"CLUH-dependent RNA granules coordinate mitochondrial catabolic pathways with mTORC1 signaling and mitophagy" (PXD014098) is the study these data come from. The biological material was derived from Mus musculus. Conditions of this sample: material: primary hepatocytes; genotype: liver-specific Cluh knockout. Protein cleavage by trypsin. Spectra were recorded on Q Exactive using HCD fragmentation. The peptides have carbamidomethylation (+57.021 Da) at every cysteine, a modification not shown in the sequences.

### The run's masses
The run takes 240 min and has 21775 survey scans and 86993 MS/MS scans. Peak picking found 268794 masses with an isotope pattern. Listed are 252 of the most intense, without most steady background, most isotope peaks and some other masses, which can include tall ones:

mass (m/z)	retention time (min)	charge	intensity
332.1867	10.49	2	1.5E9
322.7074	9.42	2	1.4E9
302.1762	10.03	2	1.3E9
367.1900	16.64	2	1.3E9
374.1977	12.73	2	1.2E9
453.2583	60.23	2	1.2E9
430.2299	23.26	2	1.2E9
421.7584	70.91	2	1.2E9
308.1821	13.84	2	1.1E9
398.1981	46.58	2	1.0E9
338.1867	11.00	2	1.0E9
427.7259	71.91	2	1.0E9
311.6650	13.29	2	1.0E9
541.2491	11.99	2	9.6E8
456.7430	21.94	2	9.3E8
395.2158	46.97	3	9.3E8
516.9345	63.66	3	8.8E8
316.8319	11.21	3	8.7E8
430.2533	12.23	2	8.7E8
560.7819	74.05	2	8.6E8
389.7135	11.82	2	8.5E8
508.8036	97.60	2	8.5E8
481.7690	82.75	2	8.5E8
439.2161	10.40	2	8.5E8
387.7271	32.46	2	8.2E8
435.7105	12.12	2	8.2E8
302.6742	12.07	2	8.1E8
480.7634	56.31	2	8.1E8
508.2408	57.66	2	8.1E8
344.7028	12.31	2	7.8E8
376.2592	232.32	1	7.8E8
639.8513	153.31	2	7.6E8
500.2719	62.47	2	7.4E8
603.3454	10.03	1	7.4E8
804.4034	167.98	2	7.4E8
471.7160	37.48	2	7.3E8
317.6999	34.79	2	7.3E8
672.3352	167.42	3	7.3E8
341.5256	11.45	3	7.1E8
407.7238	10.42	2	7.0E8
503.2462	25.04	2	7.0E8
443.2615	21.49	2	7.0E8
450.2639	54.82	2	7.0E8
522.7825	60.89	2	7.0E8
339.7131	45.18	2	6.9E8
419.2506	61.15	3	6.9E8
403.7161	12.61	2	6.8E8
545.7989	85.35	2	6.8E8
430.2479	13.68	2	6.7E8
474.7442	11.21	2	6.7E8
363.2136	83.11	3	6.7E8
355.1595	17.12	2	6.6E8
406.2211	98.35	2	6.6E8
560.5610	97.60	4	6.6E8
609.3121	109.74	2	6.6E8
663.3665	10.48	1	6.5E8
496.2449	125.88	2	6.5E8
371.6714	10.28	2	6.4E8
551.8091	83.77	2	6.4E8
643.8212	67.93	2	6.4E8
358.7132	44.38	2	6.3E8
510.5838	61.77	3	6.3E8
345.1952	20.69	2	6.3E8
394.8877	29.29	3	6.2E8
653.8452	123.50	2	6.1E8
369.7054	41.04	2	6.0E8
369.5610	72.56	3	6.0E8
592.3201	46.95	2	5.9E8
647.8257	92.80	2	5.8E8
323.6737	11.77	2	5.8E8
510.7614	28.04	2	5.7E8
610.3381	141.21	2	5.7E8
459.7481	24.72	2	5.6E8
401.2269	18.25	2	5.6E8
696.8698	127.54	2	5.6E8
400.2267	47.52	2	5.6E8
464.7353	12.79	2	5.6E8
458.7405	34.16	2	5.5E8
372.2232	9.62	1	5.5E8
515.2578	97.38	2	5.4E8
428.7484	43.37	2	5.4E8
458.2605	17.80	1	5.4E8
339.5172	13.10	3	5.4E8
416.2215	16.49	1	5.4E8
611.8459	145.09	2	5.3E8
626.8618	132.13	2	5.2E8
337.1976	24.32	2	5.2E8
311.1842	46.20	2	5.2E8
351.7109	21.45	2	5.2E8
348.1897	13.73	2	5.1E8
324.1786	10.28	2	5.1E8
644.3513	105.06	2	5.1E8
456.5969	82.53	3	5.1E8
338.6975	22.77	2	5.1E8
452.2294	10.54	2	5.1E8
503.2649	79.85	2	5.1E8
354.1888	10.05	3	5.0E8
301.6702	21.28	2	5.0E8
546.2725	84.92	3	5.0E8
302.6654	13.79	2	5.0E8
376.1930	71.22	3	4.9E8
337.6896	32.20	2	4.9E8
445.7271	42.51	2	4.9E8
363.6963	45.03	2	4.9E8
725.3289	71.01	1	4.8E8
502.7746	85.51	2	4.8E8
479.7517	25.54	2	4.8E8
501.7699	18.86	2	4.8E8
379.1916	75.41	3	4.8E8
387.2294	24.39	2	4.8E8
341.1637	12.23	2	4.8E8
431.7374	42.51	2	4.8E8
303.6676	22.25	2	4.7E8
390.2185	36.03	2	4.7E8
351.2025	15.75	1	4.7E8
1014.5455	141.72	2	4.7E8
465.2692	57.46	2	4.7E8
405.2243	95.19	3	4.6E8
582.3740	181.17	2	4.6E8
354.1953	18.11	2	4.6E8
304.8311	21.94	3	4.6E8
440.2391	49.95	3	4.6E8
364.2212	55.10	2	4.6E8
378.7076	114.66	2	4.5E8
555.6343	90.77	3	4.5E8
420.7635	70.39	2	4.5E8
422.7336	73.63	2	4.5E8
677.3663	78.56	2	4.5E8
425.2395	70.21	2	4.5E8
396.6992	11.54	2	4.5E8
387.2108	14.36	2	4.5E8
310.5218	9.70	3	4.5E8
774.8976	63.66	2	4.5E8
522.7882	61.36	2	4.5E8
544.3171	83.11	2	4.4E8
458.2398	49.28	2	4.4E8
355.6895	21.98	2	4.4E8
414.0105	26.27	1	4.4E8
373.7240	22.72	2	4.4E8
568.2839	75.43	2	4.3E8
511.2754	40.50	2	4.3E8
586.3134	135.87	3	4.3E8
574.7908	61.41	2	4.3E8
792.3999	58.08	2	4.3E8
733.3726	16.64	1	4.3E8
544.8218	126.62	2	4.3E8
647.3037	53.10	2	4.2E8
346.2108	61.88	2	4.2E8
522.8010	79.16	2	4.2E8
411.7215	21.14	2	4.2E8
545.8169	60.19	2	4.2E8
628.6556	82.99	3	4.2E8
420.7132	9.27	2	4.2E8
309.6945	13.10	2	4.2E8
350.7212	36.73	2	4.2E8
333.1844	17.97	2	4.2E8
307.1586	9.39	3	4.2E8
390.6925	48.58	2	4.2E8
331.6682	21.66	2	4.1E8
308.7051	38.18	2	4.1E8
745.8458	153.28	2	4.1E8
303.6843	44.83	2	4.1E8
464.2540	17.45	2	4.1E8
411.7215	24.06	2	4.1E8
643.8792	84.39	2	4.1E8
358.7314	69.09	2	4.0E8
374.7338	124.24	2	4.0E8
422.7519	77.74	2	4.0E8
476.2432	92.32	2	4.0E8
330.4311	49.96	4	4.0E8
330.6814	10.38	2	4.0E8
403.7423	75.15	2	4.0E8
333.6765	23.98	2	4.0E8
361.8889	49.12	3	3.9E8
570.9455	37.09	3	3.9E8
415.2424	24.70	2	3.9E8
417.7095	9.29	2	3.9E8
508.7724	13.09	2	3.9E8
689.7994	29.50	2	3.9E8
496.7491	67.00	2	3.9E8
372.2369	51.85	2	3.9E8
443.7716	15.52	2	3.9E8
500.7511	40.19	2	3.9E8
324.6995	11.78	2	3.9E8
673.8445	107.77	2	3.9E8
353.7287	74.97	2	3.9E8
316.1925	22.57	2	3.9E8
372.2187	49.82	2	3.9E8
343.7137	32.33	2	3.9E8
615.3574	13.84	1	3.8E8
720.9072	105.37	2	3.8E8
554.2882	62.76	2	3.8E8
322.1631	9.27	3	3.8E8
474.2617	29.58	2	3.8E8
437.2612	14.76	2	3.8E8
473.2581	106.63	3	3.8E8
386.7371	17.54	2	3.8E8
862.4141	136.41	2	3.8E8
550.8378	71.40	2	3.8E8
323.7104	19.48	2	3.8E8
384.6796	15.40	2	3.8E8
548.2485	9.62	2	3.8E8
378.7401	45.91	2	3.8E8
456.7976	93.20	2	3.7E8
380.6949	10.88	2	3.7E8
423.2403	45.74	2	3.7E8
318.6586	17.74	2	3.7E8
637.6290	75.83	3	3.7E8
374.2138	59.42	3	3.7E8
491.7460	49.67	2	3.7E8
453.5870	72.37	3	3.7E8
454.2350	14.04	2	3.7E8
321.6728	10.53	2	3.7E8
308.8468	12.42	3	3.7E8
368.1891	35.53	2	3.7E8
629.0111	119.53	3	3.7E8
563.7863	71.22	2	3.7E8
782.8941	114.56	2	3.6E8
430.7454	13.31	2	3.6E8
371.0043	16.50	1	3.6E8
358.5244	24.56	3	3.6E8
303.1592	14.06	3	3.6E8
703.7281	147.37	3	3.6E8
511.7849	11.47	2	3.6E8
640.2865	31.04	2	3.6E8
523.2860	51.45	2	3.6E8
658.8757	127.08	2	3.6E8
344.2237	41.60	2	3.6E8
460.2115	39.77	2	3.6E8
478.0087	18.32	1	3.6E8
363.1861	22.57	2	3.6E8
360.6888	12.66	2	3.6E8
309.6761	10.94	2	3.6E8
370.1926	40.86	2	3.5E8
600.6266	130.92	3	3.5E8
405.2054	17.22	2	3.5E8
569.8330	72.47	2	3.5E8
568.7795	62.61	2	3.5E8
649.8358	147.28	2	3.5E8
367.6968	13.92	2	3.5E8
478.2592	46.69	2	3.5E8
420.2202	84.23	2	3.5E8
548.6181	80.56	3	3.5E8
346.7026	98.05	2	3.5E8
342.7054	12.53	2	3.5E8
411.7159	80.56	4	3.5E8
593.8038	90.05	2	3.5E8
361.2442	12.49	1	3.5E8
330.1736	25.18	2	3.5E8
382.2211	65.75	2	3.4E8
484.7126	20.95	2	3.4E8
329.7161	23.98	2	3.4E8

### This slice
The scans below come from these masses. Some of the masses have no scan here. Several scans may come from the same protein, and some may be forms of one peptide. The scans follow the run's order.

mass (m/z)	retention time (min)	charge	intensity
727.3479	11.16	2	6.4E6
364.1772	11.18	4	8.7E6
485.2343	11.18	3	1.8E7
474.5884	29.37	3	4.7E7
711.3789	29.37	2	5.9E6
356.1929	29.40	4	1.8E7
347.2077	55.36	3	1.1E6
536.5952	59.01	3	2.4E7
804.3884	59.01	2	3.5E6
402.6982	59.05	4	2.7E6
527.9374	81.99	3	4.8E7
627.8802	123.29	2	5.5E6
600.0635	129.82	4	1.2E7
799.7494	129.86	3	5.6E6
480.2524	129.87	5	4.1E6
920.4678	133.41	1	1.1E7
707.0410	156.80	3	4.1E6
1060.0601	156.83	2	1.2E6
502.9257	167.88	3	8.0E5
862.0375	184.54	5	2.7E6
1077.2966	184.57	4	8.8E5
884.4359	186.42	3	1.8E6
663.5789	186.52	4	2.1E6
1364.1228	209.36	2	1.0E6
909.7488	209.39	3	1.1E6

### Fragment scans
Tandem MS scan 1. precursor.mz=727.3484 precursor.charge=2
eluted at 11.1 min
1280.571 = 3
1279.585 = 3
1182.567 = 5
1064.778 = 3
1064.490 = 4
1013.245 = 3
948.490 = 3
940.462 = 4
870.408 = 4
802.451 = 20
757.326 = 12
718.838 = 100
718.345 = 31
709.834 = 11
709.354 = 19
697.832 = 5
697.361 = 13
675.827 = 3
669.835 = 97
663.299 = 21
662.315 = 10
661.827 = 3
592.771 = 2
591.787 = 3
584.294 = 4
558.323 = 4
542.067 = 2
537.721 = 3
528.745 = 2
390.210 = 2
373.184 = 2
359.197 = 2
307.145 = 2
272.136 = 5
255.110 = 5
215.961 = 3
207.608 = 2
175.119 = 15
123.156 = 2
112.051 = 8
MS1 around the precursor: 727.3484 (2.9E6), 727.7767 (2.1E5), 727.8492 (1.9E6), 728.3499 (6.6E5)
ID: DRNQNELGHSQR
Confidence: 99%
Protein: Sideroflexin-2 (Sfxn2, Q925N2)
Explained peaks:
  175.119 y1
  390.210 y3
  584.294 y5
  940.462 y8
  1182.567 y10
  591.787 y10 2+
  669.835 y11 2+
  272.136 b2
  757.326 b6
  870.408 b7
  1064.490 b9
  1279.585 b11
  373.184 y3-NH3
  255.110 b2-NH3
  718.345 parent-H2O 2+
  718.838 parent-NH3 2+

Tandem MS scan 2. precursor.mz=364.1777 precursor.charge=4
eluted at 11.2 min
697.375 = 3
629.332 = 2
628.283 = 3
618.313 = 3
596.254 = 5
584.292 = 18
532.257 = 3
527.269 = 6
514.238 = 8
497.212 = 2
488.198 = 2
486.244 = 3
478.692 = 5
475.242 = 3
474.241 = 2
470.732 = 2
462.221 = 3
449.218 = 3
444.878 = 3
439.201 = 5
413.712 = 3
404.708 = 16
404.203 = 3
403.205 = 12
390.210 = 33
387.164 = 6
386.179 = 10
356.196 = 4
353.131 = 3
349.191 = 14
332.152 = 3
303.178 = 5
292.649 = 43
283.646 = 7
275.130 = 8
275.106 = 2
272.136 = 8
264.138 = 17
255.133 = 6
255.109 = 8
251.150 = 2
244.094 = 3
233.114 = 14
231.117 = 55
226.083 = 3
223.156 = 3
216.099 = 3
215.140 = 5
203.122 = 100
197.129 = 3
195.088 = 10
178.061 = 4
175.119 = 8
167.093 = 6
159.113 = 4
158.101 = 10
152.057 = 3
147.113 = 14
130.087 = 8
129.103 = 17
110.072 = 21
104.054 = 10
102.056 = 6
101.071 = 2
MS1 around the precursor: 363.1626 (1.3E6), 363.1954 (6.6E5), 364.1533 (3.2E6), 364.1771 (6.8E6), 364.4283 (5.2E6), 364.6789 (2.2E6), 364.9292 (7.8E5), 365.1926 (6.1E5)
Same neutral mass as scan 1, in a different charge state and at about the same time. Recurring here: that scan's b2, y1, y3 and y5.
ID: DRNQNELGHSQR
Confidence: 99%
Protein: Sideroflexin-2 (Sfxn2, Q925N2)
Explained peaks:
  175.119 y1
  303.178 y2
  390.210 y3
  527.269 y4
  264.138 y4 2+
  584.292 y5
  292.649 y5 2+
  697.375 y6
  349.191 y6 2+
  413.712 y7 2+
  470.732 y8 2+
  272.136 b2
  386.179 b3
  514.238 b4
  628.283 b5
  255.133 y4-H2O 2+
  283.646 y5-H2O 2+
  404.708 y7-H2O 2+
  462.221 y8-NH3 2+
  255.109 b2-NH3
  497.212 b4-NH3
  486.244 a4
  167.093 GH-CO internal
  195.088 GH internal
  216.099 SQ internal
  226.083 NE-H2O internal
  244.094 NE internal
  101.071 Imm-Q
  102.056 Imm-E
  110.072 Imm-H

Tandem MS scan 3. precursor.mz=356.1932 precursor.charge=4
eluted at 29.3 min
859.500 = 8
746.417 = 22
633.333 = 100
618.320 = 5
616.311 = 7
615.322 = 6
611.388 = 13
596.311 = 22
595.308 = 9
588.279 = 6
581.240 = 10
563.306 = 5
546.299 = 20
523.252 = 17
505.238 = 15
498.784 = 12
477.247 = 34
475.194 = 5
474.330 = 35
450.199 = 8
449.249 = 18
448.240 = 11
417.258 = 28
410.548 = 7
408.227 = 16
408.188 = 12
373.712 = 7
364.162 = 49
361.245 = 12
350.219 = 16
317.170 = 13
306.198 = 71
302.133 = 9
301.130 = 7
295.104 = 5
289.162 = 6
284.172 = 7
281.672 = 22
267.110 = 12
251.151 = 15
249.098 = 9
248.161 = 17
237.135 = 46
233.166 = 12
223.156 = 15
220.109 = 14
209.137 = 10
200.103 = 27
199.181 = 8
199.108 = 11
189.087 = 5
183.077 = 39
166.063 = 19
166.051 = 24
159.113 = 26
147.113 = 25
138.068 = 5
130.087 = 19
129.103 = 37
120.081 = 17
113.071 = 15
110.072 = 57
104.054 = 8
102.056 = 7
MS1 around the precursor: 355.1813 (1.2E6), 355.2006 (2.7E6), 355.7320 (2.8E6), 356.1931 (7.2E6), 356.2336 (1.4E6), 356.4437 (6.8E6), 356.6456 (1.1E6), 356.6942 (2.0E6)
ID: AQPEHIISEGRGK
Confidence: 99%
Protein: 3-mercaptopyruvate sulfurtransferase (Mpst, Q99J99)
Explained peaks:
  147.113 y1
  417.258 y4
  546.299 y5
  633.333 y6
  317.170 y6 2+
  746.417 y7
  373.712 y7 2+
  859.500 y8
  498.784 y9 2+
  563.306 y10 2+
  408.227 y11 3+
  200.103 b2
  129.103 y1-H2O
  130.087 y1-NH3
  615.322 y6-H2O
  616.311 y6-NH3
  183.077 b2-NH3
  408.188 b4-H2O
  523.252 b10-NH3 2+
  364.162 PEH internal
  477.247 PEHI internal
  102.056 Imm-E
  110.072 Imm-H

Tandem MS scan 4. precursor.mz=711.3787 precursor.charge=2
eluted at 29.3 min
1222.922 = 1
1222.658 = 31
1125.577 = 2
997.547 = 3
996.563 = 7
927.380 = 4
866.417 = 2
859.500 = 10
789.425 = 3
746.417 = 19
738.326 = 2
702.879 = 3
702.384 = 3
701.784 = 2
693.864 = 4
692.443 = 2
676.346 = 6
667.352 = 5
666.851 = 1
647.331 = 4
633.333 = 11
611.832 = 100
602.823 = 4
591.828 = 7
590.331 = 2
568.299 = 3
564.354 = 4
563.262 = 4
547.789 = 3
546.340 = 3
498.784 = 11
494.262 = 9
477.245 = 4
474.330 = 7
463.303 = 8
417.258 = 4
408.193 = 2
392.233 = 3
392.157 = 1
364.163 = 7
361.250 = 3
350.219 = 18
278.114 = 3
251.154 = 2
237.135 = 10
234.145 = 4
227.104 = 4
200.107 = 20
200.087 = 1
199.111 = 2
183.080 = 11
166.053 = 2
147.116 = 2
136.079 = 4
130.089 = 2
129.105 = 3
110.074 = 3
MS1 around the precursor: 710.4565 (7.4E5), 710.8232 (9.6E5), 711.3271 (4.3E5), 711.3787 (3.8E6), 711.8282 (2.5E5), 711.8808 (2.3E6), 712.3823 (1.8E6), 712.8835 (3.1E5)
Same neutral mass as scan 3, at another charge and at about the same time. The peaks in common include scan 3's y4, y6, y7, y8 and y9 2+.
ID: AQPEHIISEGRGK
Confidence: 99%
Protein: 3-mercaptopyruvate sulfurtransferase (Mpst, Q99J99)
Explained peaks:
  417.258 y4
  633.333 y6
  746.417 y7
  859.500 y8
  996.563 y9
  498.784 y9 2+
  1222.658 y11
  611.832 y11 2+
  563.262 b5
  676.346 b6
  789.425 b7
  602.823 y11-H2O 2+
  666.851 y12-H2O 2+
  667.352 y12-NH3 2+
  408.193 b4-H2O
  227.104 PE internal
  364.163 PEH internal
  477.245 PEHI internal
  590.331 PEHII internal

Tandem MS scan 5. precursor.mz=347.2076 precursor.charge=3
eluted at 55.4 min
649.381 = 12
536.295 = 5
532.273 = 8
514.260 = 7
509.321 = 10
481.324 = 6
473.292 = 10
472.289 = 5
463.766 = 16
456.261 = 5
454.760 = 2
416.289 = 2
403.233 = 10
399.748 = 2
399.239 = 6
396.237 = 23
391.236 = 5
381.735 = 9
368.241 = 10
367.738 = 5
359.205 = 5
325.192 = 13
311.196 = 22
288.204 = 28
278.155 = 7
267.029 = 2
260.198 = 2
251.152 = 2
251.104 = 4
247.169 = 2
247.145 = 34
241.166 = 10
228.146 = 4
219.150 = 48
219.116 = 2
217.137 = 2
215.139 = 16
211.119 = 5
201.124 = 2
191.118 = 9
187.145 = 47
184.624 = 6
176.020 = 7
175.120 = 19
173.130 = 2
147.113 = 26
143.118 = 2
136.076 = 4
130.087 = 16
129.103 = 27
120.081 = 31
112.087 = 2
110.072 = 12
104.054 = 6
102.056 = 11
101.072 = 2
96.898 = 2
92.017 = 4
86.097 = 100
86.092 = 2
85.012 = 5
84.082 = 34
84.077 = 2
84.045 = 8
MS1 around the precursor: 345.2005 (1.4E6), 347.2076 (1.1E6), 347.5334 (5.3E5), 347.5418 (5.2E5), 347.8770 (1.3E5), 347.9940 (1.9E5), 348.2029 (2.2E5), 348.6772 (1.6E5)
ID: LERLHLMK
Confidence: 99%
Protein: Sideroflexin-2 (Sfxn2, Q925N2)
Explained peaks:
  147.113 y1
  278.155 y2
  391.236 y3
  463.766 y7 2+
  399.239 b3
  649.381 b5
  325.192 b5 2+
  381.735 b6 2+
  129.103 y1-H2O
  130.087 y1-NH3
  454.760 y7-H2O 2+
  191.118 b3-H2O 2+
  215.139 a2
  536.295 ERLH internal
  84.045 Imm-E-H2O
  84.082 Imm-K-NH3
  86.097 Imm-L/I
  102.056 Imm-E
  104.054 Imm-M
  110.072 Imm-H
  112.087 Imm-R-NH3
Probable co-eluting peptide: ARPALEDLR (3+, m/z 347.53): y1 175.120, b2 228.146, y2 288.204, b4 396.237, y3 403.233, b5 509.321, y4 532.273

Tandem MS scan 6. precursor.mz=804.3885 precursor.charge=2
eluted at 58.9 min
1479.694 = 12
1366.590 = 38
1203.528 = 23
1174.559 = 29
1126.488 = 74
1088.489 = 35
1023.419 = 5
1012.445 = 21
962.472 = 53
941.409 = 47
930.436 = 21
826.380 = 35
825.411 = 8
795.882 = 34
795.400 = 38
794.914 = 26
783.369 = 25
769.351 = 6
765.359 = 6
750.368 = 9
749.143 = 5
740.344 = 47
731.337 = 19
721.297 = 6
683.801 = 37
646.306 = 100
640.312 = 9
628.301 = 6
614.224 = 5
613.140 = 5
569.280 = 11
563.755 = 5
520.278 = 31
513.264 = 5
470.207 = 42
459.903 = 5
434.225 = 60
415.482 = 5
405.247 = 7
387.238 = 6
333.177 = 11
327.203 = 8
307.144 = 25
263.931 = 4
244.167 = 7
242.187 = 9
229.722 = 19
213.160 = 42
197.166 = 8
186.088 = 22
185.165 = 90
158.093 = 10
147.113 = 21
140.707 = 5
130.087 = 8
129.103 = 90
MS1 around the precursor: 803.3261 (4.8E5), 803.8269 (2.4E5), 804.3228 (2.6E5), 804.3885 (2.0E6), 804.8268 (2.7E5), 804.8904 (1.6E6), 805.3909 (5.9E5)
ID: KLYDSAFHPDTGEK
Confidence: 99%
Protein: Sideroflexin-2 (Sfxn2, Q925N2)
Explained peaks:
  147.113 y1
  333.177 y3
  434.225 y4
  646.306 y6
  783.369 y7
  930.436 y8
  1088.489 y10
  1203.528 y11
  1366.590 y12
  683.801 y12 2+
  1479.694 y13
  740.344 y13 2+
  242.187 b2
  405.247 b3
  520.278 b4
  825.411 b7
  962.472 b8
  1174.559 b10
  731.337 b13 2+
  129.103 y1-H2O
  130.087 y1-NH3
  628.301 y6-H2O
  765.359 y7-H2O
  387.238 b3-H2O
  795.882 parent-NH3 2+

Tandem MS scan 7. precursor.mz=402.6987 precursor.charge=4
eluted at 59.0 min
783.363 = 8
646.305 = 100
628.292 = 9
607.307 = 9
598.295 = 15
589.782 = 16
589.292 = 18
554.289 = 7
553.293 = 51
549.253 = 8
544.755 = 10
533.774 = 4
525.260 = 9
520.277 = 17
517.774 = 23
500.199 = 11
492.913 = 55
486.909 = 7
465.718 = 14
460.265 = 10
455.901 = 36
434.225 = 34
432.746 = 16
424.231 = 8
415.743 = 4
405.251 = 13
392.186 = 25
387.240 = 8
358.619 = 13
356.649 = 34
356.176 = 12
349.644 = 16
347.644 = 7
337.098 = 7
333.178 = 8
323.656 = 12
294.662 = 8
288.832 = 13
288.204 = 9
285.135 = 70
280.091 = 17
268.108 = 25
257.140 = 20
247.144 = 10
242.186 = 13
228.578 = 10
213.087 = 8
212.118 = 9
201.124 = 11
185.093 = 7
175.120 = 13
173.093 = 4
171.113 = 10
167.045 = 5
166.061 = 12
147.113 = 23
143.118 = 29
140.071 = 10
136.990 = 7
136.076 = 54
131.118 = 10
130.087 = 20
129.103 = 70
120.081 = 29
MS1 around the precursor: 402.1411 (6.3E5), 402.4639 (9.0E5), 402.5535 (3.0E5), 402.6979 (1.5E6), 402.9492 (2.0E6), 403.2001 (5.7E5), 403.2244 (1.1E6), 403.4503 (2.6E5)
The same neutral mass as scan 6, at another charge and at about the same time. Shared peaks include scan 6's b2, b3, b4, y1, y3, y4, y6 and y7.
ID: KLYDSAFHPDTGEK
Confidence: 99%
Protein: Sideroflexin-2 (Sfxn2, Q925N2)
Explained peaks:
  147.113 y1
  333.178 y3
  434.225 y4
  549.253 y5
  646.305 y6
  323.656 y6 2+
  783.363 y7
  392.186 y7 2+
  465.718 y8 2+
  544.755 y10 2+
  242.186 b2
  405.251 b3
  520.277 b4
  607.307 b5
  129.103 y1-H2O
  130.087 y1-NH3
  628.292 y6-H2O
  387.240 b3-H2O
  500.199 PDTGE internal
  120.081 Imm-F
  136.076 Imm-Y

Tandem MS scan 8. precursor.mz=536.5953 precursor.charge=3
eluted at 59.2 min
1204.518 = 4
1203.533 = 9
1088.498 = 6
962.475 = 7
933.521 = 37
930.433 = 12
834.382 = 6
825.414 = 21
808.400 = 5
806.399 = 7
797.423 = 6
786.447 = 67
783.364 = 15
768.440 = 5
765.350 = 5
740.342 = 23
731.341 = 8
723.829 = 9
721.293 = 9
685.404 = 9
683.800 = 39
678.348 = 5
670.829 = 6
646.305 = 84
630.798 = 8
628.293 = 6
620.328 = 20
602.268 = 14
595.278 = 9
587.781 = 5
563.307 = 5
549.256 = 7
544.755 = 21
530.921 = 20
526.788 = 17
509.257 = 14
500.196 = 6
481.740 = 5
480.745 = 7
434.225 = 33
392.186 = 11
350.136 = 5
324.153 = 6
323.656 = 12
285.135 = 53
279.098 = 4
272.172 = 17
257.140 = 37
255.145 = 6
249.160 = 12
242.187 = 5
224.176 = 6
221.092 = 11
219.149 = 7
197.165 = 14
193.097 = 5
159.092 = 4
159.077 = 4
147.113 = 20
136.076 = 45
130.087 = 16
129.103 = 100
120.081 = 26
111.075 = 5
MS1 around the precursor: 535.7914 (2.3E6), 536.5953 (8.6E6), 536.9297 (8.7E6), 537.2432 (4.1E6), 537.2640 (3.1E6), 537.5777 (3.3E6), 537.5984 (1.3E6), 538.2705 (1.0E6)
The same neutral mass as scan 6, at another charge and at about the same time. Shared peaks include that scan's y4, y6, y7, y8, y10, y11, y12 2+ and y13 2+.
ID: KLYDSAFHPDTGEK
Confidence: 99%
Protein: Sideroflexin-2 (Sfxn2, Q925N2)
Explained peaks:
  147.113 y1
  434.225 y4
  549.256 y5
  646.305 y6
  323.656 y6 2+
  783.364 y7
  392.186 y7 2+
  930.433 y8
  1088.498 y10
  544.755 y10 2+
  1203.533 y11
  602.268 y11 2+
  683.800 y12 2+
  740.342 y13 2+
  242.187 b2
  678.348 b6
  825.414 b7
  962.475 b8
  481.740 b8 2+
  587.781 b10 2+
  731.341 b13 2+
  129.103 y1-H2O
  130.087 y1-NH3
  628.293 y6-H2O
  765.350 y7-H2O
  224.176 b2-H2O
  797.423 a7
  530.921 parent-NH3 3+
  159.077 SA internal
  257.140 FH-CO internal
  279.098 YD internal
  285.135 FH internal
  500.196 PDTGE internal
  120.081 Imm-F
  136.076 Imm-Y

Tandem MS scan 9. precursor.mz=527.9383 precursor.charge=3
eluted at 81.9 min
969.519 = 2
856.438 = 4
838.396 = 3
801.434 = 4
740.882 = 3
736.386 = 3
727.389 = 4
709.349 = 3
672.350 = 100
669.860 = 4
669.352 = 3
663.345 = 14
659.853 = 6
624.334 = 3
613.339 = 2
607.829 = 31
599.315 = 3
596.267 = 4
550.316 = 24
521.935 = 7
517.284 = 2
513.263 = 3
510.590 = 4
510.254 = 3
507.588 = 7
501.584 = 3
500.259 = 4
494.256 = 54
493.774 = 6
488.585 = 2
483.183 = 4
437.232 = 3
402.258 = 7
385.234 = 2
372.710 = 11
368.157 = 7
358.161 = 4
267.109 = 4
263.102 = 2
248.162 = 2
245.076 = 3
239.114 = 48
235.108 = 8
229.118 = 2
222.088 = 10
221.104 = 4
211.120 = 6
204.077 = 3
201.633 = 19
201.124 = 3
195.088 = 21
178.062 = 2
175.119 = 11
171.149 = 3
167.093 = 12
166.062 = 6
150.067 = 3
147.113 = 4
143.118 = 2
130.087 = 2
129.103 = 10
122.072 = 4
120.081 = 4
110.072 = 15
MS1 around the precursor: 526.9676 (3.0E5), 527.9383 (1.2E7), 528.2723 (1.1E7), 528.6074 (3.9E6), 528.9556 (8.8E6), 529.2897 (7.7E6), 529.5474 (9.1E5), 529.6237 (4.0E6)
ID: THEDILENLDARR
Confidence: 99%
Protein: 3-mercaptopyruvate sulfurtransferase (Mpst, Q99J99)
Explained peaks:
  175.119 y1
  402.258 y3
  201.633 y3 2+
  517.284 y4
  372.710 y6 2+
  437.232 y7 2+
  493.774 y8 2+
  550.316 y9 2+
  607.829 y10 2+
  672.350 y11 2+
  740.882 y12 2+
  494.256 y12 3+
  239.114 b2
  368.157 b3
  483.183 b4
  596.267 b5
  709.349 b6
  838.396 b7
  385.234 y3-NH3
  500.259 y4-NH3
  613.339 y5-NH3
  727.389 y6-NH3
  969.519 y8-NH3
  599.315 y10-NH3 2+
  663.345 y11-H2O 2+
  221.104 b2-H2O
  211.120 a2
  521.935 parent-H2O 3+
  201.124 DI-CO internal
  229.118 DI internal
  245.076 ED internal
  267.109 HE internal
  358.161 EDI internal
  110.072 Imm-H

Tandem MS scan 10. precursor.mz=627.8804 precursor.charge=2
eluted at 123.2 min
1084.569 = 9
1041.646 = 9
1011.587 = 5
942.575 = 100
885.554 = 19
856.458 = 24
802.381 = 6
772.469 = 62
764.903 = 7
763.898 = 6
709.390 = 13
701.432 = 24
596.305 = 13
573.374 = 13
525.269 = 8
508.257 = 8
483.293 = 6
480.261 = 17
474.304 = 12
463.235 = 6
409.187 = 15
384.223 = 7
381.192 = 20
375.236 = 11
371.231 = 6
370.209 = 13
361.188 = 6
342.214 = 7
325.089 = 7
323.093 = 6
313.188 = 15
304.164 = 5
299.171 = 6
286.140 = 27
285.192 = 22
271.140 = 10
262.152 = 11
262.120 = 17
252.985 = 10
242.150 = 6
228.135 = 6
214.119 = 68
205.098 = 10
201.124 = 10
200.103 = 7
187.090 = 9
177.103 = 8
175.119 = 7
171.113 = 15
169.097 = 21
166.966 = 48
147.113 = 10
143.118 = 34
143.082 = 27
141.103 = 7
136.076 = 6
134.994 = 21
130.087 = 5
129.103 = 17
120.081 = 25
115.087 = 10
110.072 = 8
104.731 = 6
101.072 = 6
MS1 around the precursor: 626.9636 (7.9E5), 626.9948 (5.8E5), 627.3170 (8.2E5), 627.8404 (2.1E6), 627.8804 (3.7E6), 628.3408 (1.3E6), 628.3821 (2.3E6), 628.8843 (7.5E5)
ID: AAAVGIAQVVISR
Confidence: 99%
Protein: Sideroflexin-2 (Sfxn2, Q925N2)
Explained peaks:
  175.119 y1
  262.152 y2
  375.236 y3
  474.304 y4
  573.374 y5
  701.432 y6
  772.469 y7
  885.554 y8
  942.575 y9
  1041.646 y10
  143.082 b2
  214.119 b3
  313.188 b4
  370.209 b5
  483.293 b6
  342.214 y6-H2O 2+
  115.087 a2
  285.192 a4
  200.103 AQ internal
  201.124 IS internal
  228.135 QV internal
  242.150 AAV internal
  299.171 AQV internal
  101.072 Imm-Q
Probable co-eluting peptide: VADIFLASQYK (2+, m/z 627.84): y1 147.113, b2 171.113, b3 286.140, y4 525.269, y5 596.305, y6 709.390, y7 856.458, y9 1084.569

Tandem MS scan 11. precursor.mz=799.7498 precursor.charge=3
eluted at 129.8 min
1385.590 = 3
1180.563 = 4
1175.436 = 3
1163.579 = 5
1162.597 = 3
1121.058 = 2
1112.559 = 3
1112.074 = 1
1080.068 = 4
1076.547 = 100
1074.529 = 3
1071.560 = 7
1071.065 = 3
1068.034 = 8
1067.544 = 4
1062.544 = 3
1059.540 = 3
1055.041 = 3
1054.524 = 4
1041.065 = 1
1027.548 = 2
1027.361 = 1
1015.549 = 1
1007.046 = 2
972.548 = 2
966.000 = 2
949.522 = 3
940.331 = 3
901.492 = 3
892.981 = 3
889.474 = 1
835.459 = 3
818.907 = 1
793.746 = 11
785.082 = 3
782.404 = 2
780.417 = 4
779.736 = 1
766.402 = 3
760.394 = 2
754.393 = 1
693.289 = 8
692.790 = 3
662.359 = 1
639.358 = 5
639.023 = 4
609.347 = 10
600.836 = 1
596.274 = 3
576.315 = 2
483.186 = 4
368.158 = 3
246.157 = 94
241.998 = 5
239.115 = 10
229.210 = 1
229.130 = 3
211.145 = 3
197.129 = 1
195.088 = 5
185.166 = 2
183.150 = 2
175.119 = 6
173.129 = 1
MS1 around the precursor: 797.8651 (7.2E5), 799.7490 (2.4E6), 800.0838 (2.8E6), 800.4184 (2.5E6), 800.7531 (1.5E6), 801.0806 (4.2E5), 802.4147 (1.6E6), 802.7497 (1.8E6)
Compared with scan 9, this peptide measures about 815.43 Da heavier. Shared peaks include that scan's b2, b3, b4, b5 and y1. Moved by the same mass, divided by the ion's charge: scan 9's y3 2+ to 609.347 (y10 2+ here), y6 2+ to 780.417 (y13 2+ here), y8 2+ to 901.492 (y15 2+ here), y10 2+ to 1015.549 (y17 2+ here), y11 2+ to 1080.068 (y18 2+ here).
ID: THEDILENLDARRFQVVDAR
Confidence: 90%
Protein: 3-mercaptopyruvate sulfurtransferase (Mpst, Q99J99)
Explained peaks:
  175.119 y1
  246.157 y2
  609.347 y10 2+
  780.417 y13 2+
  901.492 y15 2+
  1015.549 y17 2+
  1080.068 y18 2+
  239.115 b2
  368.158 b3
  483.186 b4
  596.274 b5
  1180.563 b10
  782.404 b13 2+
  1076.547 b18 2+
  1112.074 b19 2+
  229.130 y2-NH3
  972.548 y8-H2O
  600.836 y10-NH3 2+
  892.981 y15-NH3 2+
  949.522 y16-NH3 2+
  1007.046 y17-NH3 2+
  1071.065 y18-H2O 2+
  1071.560 y18-NH3 2+
  1067.544 b18-H2O 2+
  1068.034 b18-NH3 2+
  793.746 parent-H2O 3+

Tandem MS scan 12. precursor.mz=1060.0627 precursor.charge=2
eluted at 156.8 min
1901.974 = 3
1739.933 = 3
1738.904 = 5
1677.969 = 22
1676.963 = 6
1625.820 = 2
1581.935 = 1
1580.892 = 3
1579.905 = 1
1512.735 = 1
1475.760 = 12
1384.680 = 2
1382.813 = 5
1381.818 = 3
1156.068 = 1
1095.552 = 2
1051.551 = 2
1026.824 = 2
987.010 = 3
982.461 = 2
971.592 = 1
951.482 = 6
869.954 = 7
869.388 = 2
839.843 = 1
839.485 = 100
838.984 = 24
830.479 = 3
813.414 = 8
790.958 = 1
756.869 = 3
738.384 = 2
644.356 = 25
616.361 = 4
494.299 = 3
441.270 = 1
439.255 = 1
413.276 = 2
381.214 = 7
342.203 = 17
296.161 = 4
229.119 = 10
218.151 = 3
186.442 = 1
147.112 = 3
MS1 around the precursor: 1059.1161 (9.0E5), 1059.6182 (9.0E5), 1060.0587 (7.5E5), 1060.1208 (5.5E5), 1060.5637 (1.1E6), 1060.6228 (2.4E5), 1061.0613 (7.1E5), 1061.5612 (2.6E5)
ID: SRMGLVPPGTQMEQLLYAK
Confidence: 90%
Protein: Sideroflexin-2 (Sfxn2, Q925N2)
Explained peaks:
  147.112 y1
  218.151 y2
  381.214 y3
  494.299 y4
  1475.760 y13
  738.384 y13 2+
  644.356 b6
  1384.680 b13
  1512.735 b14
  756.869 b14 2+
  1625.820 b15
  813.414 b15 2+
  1738.904 b16
  869.954 b16 2+
  1901.974 b17
  951.482 b17 2+
  987.010 b18 2+
  616.361 a6
  1051.551 parent-NH3 2+

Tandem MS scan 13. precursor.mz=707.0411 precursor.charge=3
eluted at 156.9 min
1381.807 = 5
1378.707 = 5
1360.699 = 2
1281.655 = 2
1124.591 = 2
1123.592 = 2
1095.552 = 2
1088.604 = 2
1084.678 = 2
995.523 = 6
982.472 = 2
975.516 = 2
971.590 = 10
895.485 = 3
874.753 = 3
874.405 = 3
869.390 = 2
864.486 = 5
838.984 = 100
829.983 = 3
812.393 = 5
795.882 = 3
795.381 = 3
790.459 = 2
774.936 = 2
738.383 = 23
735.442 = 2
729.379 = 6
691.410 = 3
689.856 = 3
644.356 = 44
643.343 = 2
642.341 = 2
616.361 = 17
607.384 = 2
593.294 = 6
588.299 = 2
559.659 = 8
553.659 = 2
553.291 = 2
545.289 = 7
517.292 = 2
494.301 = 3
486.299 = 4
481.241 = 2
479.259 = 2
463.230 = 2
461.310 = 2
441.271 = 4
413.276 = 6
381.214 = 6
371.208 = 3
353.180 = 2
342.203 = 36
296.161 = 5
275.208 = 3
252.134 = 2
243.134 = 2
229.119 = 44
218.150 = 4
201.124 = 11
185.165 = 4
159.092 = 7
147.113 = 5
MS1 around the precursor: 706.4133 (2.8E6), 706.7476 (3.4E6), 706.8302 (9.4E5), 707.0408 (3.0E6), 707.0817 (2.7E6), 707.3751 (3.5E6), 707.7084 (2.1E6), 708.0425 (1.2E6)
The same neutral mass as scan 12, at another charge and at about the same time. The peaks in common include that scan's b6, y1, y2, y3, y4 and y13 2+.
ID: SRMGLVPPGTQMEQLLYAK
Confidence: 99%
Protein: Sideroflexin-2 (Sfxn2, Q925N2)
Explained peaks:
  147.113 y1
  218.150 y2
  381.214 y3
  494.301 y4
  607.384 y5
  735.442 y6
  864.486 y7
  995.523 y8
  1123.592 y9
  1281.655 y11
  1378.707 y12
  689.856 y12 2+
  738.383 y13 2+
  545.289 b5
  644.356 b6
  371.208 b7 2+
  895.485 b9
  1124.591 b11
  201.124 y2-NH3
  553.291 y9-H2O 2+
  1360.699 y12-H2O
  729.379 y13-H2O 2+
  517.292 a5
  616.361 a6
  252.134 PPG internal
  353.180 PPGT internal
  481.241 PPGTQ internal

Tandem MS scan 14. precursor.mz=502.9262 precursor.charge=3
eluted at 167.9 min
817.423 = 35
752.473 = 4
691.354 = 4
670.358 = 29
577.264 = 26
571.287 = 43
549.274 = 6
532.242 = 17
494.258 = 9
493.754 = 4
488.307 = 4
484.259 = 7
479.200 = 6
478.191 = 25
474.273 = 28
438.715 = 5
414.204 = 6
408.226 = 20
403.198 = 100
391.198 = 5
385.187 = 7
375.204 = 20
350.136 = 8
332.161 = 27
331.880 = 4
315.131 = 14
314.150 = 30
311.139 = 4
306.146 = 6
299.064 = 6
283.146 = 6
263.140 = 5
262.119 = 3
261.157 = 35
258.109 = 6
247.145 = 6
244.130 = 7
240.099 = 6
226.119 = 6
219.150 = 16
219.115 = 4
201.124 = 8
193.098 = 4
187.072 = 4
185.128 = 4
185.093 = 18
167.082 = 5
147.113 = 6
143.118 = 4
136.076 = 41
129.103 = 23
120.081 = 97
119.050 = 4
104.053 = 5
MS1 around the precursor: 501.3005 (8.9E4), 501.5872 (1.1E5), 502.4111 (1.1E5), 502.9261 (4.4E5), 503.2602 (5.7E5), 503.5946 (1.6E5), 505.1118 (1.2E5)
ID: YGEQVLFVYFNK
Confidence: 99%
Protein: Sideroflexin-2 (Sfxn2, Q925N2)
Explained peaks:
  147.113 y1
  261.157 y2
  408.226 y3
  571.287 y4
  670.358 y5
  817.423 y6
  350.136 b3
  478.191 b4
  577.264 b5
  129.103 y1-H2O
  244.130 y2-NH3
  391.198 y3-NH3
  193.098 a2
  187.072 GE internal
  219.150 FV-CO internal
  240.099 EQ-H2O internal
  247.145 FV internal
  258.109 EQ internal
  262.119 FN internal
  263.140 VY internal
  283.146 YF-CO internal
  311.139 YF internal
  315.131 GEQ internal
  120.081 Imm-F
  136.076 Imm-Y

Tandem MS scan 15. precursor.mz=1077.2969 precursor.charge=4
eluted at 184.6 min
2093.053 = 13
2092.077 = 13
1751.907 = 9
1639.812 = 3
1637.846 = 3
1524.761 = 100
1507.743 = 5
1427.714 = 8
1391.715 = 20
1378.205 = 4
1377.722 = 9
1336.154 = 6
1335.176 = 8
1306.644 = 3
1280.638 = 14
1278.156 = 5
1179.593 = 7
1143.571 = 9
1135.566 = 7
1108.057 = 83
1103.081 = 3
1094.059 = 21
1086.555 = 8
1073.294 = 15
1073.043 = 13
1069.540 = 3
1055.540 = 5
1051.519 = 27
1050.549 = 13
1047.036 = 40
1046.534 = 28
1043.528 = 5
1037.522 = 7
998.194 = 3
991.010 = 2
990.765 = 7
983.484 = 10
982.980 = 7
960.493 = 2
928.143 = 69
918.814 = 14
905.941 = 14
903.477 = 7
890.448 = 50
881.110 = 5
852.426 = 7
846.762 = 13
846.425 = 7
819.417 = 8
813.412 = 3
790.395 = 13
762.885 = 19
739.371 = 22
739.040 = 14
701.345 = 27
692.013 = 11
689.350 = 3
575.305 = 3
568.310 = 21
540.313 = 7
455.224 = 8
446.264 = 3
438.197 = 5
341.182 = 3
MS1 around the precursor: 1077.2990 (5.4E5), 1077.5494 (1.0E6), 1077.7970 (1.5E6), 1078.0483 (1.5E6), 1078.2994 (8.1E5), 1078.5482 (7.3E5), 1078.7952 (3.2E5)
ID: AAGRFQGTQPEPRDGIEPGHIPGSVNIPFTEFLTNEGLEK
Confidence: 90%
Protein: 3-mercaptopyruvate sulfurtransferase (Mpst, Q99J99)
Explained peaks:
  446.264 y4
  575.305 y5
  689.350 y6
  790.395 y7
  903.477 y8
  1050.549 y9
  1179.593 y10
  1280.638 y11
  1427.714 y12
  1524.761 y13
  762.885 y13 2+
  1637.846 y14
  819.417 y14 2+
  1751.907 y15
  2092.077 y19
  1046.534 y19 2+
  1103.081 y20 2+
  1143.571 b11
  905.941 b17 2+
  982.980 b19 2+
  1051.519 b20 2+
  701.345 b20 3+
  1108.057 b21 2+
  739.040 b21 3+
  1278.156 b25 2+
  852.426 b25 3+
  1335.176 b26 2+
  890.448 b26 3+
  1391.715 b27 2+
  928.143 b27 3+
  960.493 b28 3+
  1306.644 b37 3+
  1507.743 y13-NH3
  1037.522 y19-H2O 2+
  1094.059 y20-H2O 2+
  1073.043 parent-NH3 4+
  341.182 PGSV internal
  455.224 PGSVN internal
  568.310 PGSVNI internal
  739.371 b21 3+ iso1
  983.484 b19 2+ iso1
  1047.036 y19 2+ iso1
  1073.294 parent-NH3 4+ iso1

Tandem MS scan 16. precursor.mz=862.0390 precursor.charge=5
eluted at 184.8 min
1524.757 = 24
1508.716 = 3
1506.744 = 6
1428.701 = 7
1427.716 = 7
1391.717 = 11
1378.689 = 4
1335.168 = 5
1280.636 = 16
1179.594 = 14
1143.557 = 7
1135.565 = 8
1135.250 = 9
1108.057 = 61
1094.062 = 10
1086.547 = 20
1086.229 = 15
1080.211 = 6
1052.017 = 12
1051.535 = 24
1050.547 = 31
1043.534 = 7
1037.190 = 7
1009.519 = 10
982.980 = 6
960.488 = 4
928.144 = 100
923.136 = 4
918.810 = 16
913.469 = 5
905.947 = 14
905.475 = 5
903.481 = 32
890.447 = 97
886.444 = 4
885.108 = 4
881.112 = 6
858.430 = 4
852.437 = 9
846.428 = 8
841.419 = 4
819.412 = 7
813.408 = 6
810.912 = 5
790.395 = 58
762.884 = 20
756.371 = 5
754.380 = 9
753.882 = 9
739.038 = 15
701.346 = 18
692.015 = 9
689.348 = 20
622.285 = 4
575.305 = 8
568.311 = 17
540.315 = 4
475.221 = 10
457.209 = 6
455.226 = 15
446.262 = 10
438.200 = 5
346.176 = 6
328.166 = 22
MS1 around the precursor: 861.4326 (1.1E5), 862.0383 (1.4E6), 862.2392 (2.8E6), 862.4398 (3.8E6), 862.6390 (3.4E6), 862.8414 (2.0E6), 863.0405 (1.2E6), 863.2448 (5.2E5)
Same neutral mass as scan 15, at another charge and at about the same time. The peaks in common include scan 15's y8, y9, y10, y11, y12, y13, y13 2+ and y14 2+.
ID: AAGRFQGTQPEPRDGIEPGHIPGSVNIPFTEFLTNEGLEK
Confidence: 99%
Protein: 3-mercaptopyruvate sulfurtransferase (Mpst, Q99J99)
Explained peaks:
  446.262 y4
  575.305 y5
  689.348 y6
  790.395 y7
  903.481 y8
  1050.547 y9
  1179.594 y10
  1280.636 y11
  1427.716 y12
  1524.757 y13
  762.884 y13 2+
  819.412 y14 2+
  913.469 y25 3+
  1143.557 b11
  756.371 b14 2+
  841.419 b16 2+
  905.947 b17 2+
  982.980 b19 2+
  701.346 b20 3+
  1108.057 b21 2+
  739.038 b21 3+
  852.437 b25 3+
  1335.168 b26 2+
  890.447 b26 3+
  1391.717 b27 2+
  928.144 b27 3+
  960.488 b28 3+
  1009.519 b29 3+
  1086.229 b31 3+
  1135.250 b32 3+
  886.444 y8-NH3
  1506.744 y13-H2O
  753.882 y13-H2O 2+
  754.380 y13-NH3 2+
  810.912 y14-NH3 2+
  1094.062 y20-H2O 2+
  1378.689 b13-H2O
  858.430 parent-H2O 5+
  328.166 PFT-H2O internal
  346.176 PFT internal
  455.226 PGSVN internal
  475.221 PFTE internal
  568.311 PGSVNI internal
  622.285 PFTEF internal

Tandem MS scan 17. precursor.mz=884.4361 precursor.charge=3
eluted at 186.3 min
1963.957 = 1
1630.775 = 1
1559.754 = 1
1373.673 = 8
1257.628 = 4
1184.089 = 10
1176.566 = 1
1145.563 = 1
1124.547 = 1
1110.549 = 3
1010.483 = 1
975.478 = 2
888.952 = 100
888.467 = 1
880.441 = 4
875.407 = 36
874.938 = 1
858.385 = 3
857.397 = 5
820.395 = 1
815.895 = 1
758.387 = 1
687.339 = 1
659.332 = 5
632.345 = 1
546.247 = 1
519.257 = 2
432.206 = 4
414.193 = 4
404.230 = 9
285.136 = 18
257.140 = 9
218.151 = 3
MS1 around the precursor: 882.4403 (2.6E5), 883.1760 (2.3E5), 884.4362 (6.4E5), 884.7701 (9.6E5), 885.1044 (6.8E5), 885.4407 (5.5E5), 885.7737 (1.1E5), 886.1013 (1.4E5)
ID: HFFNITDPRTVFASEQELDWAK
Confidence: 99%
Protein: Sideroflexin-2 (Sfxn2, Q925N2)
Explained peaks:
  218.151 y2
  404.230 y3
  519.257 y4
  632.345 y5
  1176.566 y10
  888.952 y15 2+
  1110.549 y19 2+
  1184.089 y20 2+
  1257.628 y21 2+
  285.136 b2
  432.206 b3
  546.247 b4
  659.332 b5
  875.407 b7
  1010.483 b17 2+
  1124.547 b19 2+
  880.441 y15-NH3 2+
  414.193 b3-H2O
  857.397 b7-H2O
  858.385 b7-NH3
  257.140 a2

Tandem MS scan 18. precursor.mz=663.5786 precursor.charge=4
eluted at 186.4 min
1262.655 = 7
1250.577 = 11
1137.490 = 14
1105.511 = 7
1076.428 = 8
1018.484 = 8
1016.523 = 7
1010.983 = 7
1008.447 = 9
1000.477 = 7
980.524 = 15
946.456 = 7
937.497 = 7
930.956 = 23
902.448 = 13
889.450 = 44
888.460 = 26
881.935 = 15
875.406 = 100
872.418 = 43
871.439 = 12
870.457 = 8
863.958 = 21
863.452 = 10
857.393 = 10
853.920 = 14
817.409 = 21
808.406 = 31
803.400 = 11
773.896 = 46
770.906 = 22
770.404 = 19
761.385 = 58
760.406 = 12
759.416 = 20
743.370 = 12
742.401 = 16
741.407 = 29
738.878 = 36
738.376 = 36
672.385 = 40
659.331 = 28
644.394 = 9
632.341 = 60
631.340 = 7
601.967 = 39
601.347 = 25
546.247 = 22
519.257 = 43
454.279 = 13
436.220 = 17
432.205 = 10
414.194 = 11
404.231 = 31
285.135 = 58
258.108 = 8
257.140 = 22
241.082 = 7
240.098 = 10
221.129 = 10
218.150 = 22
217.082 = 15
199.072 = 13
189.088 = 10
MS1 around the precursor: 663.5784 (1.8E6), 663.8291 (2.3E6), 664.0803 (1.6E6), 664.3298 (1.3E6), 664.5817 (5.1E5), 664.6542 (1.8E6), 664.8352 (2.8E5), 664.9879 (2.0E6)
The same neutral mass as scan 17, at another charge and at about the same time. Shared peaks include that scan's b3, b4, b5, b7, y2, y3, y4 and y5.
ID: HFFNITDPRTVFASEQELDWAK
Confidence: 99%
Protein: Sideroflexin-2 (Sfxn2, Q925N2)
Explained peaks:
  218.150 y2
  404.231 y3
  519.257 y4
  632.341 y5
  761.385 y6
  889.450 y7
  1018.484 y8
  1105.511 y9
  946.456 y16 2+
  285.135 b2
  432.205 b3
  546.247 b4
  659.331 b5
  875.406 b7
  738.376 b12 2+
  773.896 b13 2+
  817.409 b14 2+
  881.935 b15 2+
  743.370 y6-H2O
  871.439 y7-H2O
  872.418 y7-NH3
  436.220 y7-H2O 2+
  1000.477 y8-H2O
  414.194 b3-H2O
  857.393 b7-H2O
  808.406 b14-H2O 2+
  257.140 a2
  631.340 a5
  189.088 TD-CO internal
  199.072 TD-H2O internal
  217.082 TD internal
  240.098 EQ-H2O internal
  258.108 EQ internal
  454.279 PRTV internal
  601.347 PRTVF internal
  672.385 PRTVFA internal
  738.878 b12 2+ iso1

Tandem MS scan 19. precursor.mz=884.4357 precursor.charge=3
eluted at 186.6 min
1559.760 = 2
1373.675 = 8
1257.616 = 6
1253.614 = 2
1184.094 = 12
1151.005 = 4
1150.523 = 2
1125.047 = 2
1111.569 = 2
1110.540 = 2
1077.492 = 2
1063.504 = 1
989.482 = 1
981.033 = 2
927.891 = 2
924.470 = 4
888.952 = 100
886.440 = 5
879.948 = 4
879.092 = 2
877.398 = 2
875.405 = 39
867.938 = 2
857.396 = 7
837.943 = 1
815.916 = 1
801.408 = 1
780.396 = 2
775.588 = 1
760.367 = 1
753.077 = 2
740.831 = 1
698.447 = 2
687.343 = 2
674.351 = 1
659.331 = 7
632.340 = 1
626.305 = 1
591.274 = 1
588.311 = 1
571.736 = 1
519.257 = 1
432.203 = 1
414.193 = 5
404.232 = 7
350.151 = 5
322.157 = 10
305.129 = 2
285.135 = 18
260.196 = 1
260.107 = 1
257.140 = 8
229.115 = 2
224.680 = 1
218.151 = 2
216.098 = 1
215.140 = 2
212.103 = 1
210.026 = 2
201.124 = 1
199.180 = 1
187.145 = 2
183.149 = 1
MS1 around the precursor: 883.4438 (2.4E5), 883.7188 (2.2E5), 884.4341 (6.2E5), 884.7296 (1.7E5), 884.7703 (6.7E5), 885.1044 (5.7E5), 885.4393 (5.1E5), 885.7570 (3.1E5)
Same neutral mass as scan 18, at another charge and at about the same time. Recurring here: scan 18's b2, b3, b5, b7, y2, y3, y4 and y5.
ID: HFFNITDPRTVFASEQELDWAK
Confidence: 90%
Protein: Sideroflexin-2 (Sfxn2, Q925N2)
Explained peaks:
  218.151 y2
  404.232 y3
  519.257 y4
  632.340 y5
  888.952 y15 2+
  1110.540 y19 2+
  1184.094 y20 2+
  1257.616 y21 2+
  285.135 b2
  432.203 b3
  659.331 b5
  875.405 b7
  201.124 y2-NH3
  879.948 y15-H2O 2+
  414.193 b3-H2O
  857.396 b7-H2O
  257.140 a2
  187.145 IT-CO internal
  215.140 IT internal

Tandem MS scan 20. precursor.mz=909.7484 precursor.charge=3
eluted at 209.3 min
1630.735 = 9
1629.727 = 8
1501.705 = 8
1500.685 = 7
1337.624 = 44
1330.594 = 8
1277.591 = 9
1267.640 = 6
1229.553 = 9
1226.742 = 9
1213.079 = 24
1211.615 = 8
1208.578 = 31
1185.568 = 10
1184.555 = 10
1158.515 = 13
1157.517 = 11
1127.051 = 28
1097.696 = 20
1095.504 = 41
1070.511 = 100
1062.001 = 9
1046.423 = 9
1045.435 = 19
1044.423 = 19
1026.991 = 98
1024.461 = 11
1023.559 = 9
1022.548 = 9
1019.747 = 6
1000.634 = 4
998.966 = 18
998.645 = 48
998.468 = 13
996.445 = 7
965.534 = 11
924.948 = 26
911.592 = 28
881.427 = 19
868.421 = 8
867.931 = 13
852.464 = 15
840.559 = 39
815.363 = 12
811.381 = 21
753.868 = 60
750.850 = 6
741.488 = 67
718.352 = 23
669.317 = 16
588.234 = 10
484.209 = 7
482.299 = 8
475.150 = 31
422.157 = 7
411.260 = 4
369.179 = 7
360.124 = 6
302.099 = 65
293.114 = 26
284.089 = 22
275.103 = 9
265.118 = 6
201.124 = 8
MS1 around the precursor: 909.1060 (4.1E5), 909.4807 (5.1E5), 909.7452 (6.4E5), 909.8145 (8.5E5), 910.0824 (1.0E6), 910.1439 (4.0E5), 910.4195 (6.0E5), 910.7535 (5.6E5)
ID: [Acetyl]-MEGDLSGFNIDAPRWDQCTFLGR
Confidence: 99%
Protein: Sideroflexin-2 (Sfxn2, Q925N2)
Explained peaks:
  881.427 y7
  996.445 y8
  718.352 y11 2+
  753.868 y12 2+
  811.381 y13 2+
  867.931 y14 2+
  924.948 y15 2+
  998.468 y16 2+
  1026.991 y17 2+
  1070.511 y18 2+
  1127.051 y19 2+
  1184.555 y20 2+
  1213.079 y21 2+
  1277.591 y22 2+
  360.124 b3
  475.150 b4
  588.234 b5
  1062.001 y18-NH3 2+
  275.103 a2
  201.124 LS internal
  284.089 EGD-H2O internal
  302.099 EGD internal
  998.966 y16 2+ iso1
Probable co-eluting peptide: VDIDDHTDLAIEYEVSAVPTVLAIK (3+, m/z 909.48): y7 741.488, y8 840.559, y9 911.592, b9 1024.461, b10 1095.504, y11 1097.696, b11 1208.578, y12 1226.742, b12 1337.624, b13 1500.685, b14 1629.727

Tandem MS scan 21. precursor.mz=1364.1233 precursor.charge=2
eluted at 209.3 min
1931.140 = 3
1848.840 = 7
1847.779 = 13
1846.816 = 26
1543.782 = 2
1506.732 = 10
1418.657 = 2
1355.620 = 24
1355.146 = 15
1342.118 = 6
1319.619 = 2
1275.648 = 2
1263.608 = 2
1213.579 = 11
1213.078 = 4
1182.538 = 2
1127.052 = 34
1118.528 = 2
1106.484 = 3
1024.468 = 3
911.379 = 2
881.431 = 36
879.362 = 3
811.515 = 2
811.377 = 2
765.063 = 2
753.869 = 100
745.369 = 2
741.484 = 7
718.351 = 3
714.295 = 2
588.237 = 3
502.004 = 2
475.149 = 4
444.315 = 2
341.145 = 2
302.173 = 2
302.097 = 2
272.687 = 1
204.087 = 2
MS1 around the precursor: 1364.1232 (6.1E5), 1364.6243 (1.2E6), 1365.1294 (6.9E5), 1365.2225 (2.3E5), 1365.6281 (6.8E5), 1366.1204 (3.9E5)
Same neutral mass as scan 20, at another charge and at about the same time. Recurring here: that scan's b4, b5, y7, y11 2+, y12 2+, y13 2+, y19 2+ and y21 2+.
ID: [Acetyl]-MEGDLSGFNIDAPRWDQCTFLGR
Confidence: 90%
Protein: Sideroflexin-2 (Sfxn2, Q925N2)
Explained peaks:
  881.431 y7
  1182.538 y9
  718.351 y11 2+
  1506.732 y12
  753.869 y12 2+
  811.377 y13 2+
  1127.052 y19 2+
  1213.078 y21 2+
  475.149 b4
  588.237 b5
  879.362 b8
  1106.484 b10
  1846.816 b16
  1418.657 y11-NH3
  1118.528 y19-NH3 2+
  1355.620 parent-NH3 2+
  302.097 EGD internal

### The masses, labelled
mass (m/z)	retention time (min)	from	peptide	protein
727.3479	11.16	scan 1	DRNQNELGHSQR	Sfxn2
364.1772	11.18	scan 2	DRNQNELGHSQR	Sfxn2
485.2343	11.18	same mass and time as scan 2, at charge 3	DRNQNELGHSQR	Sfxn2
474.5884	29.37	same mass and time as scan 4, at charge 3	AQPEHIISEGRGK	Mpst
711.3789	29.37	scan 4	AQPEHIISEGRGK	Mpst
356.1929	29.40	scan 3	AQPEHIISEGRGK	Mpst
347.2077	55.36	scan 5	LERLHLMK	Sfxn2
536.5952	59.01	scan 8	KLYDSAFHPDTGEK	Sfxn2
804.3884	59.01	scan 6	KLYDSAFHPDTGEK	Sfxn2
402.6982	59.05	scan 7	KLYDSAFHPDTGEK	Sfxn2
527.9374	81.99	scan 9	THEDILENLDARR	Mpst
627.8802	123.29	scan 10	AAAVGIAQVVISR	Sfxn2
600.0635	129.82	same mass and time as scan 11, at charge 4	THEDILENLDARRFQVVDAR	Mpst
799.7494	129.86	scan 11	THEDILENLDARRFQVVDAR	Mpst
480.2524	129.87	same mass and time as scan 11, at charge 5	THEDILENLDARRFQVVDAR	Mpst
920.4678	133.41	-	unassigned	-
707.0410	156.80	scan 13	SRMGLVPPGTQMEQLLYAK	Sfxn2
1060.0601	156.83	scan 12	SRMGLVPPGTQMEQLLYAK	Sfxn2
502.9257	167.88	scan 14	YGEQVLFVYFNK	Sfxn2
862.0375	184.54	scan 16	AAGRFQGTQPEPRDGIEPGHIPGSVNIPFTEFLTNEGLEK	Mpst
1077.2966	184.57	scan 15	AAGRFQGTQPEPRDGIEPGHIPGSVNIPFTEFLTNEGLEK	Mpst
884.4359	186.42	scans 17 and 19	HFFNITDPRTVFASEQELDWAK	Sfxn2
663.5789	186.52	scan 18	HFFNITDPRTVFASEQELDWAK	Sfxn2
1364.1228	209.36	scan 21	[Acetyl]-MEGDLSGFNIDAPRWDQCTFLGR	Sfxn2
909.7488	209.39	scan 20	[Acetyl]-MEGDLSGFNIDAPRWDQCTFLGR	Sfxn2

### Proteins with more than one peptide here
- Scans 1, 2, 5, 6, 7, 8, 10, 12, 13, 14, 17, 18, 19, 20 and 21: 8 peptides of Sideroflexin-2 (Sfxn2, Q925N2). These scans cover residues 1-23, 26-47, 53-85, 208-232, 250-257 and 309-320 of its 322 residues.
- Scans 3, 4, 9, 11, 15 and 16: 4 peptides of 3-mercaptopyruvate sulfurtransferase (Mpst, Q99J99). These scans cover residues 165-224 and 283-295 of its 297 residues.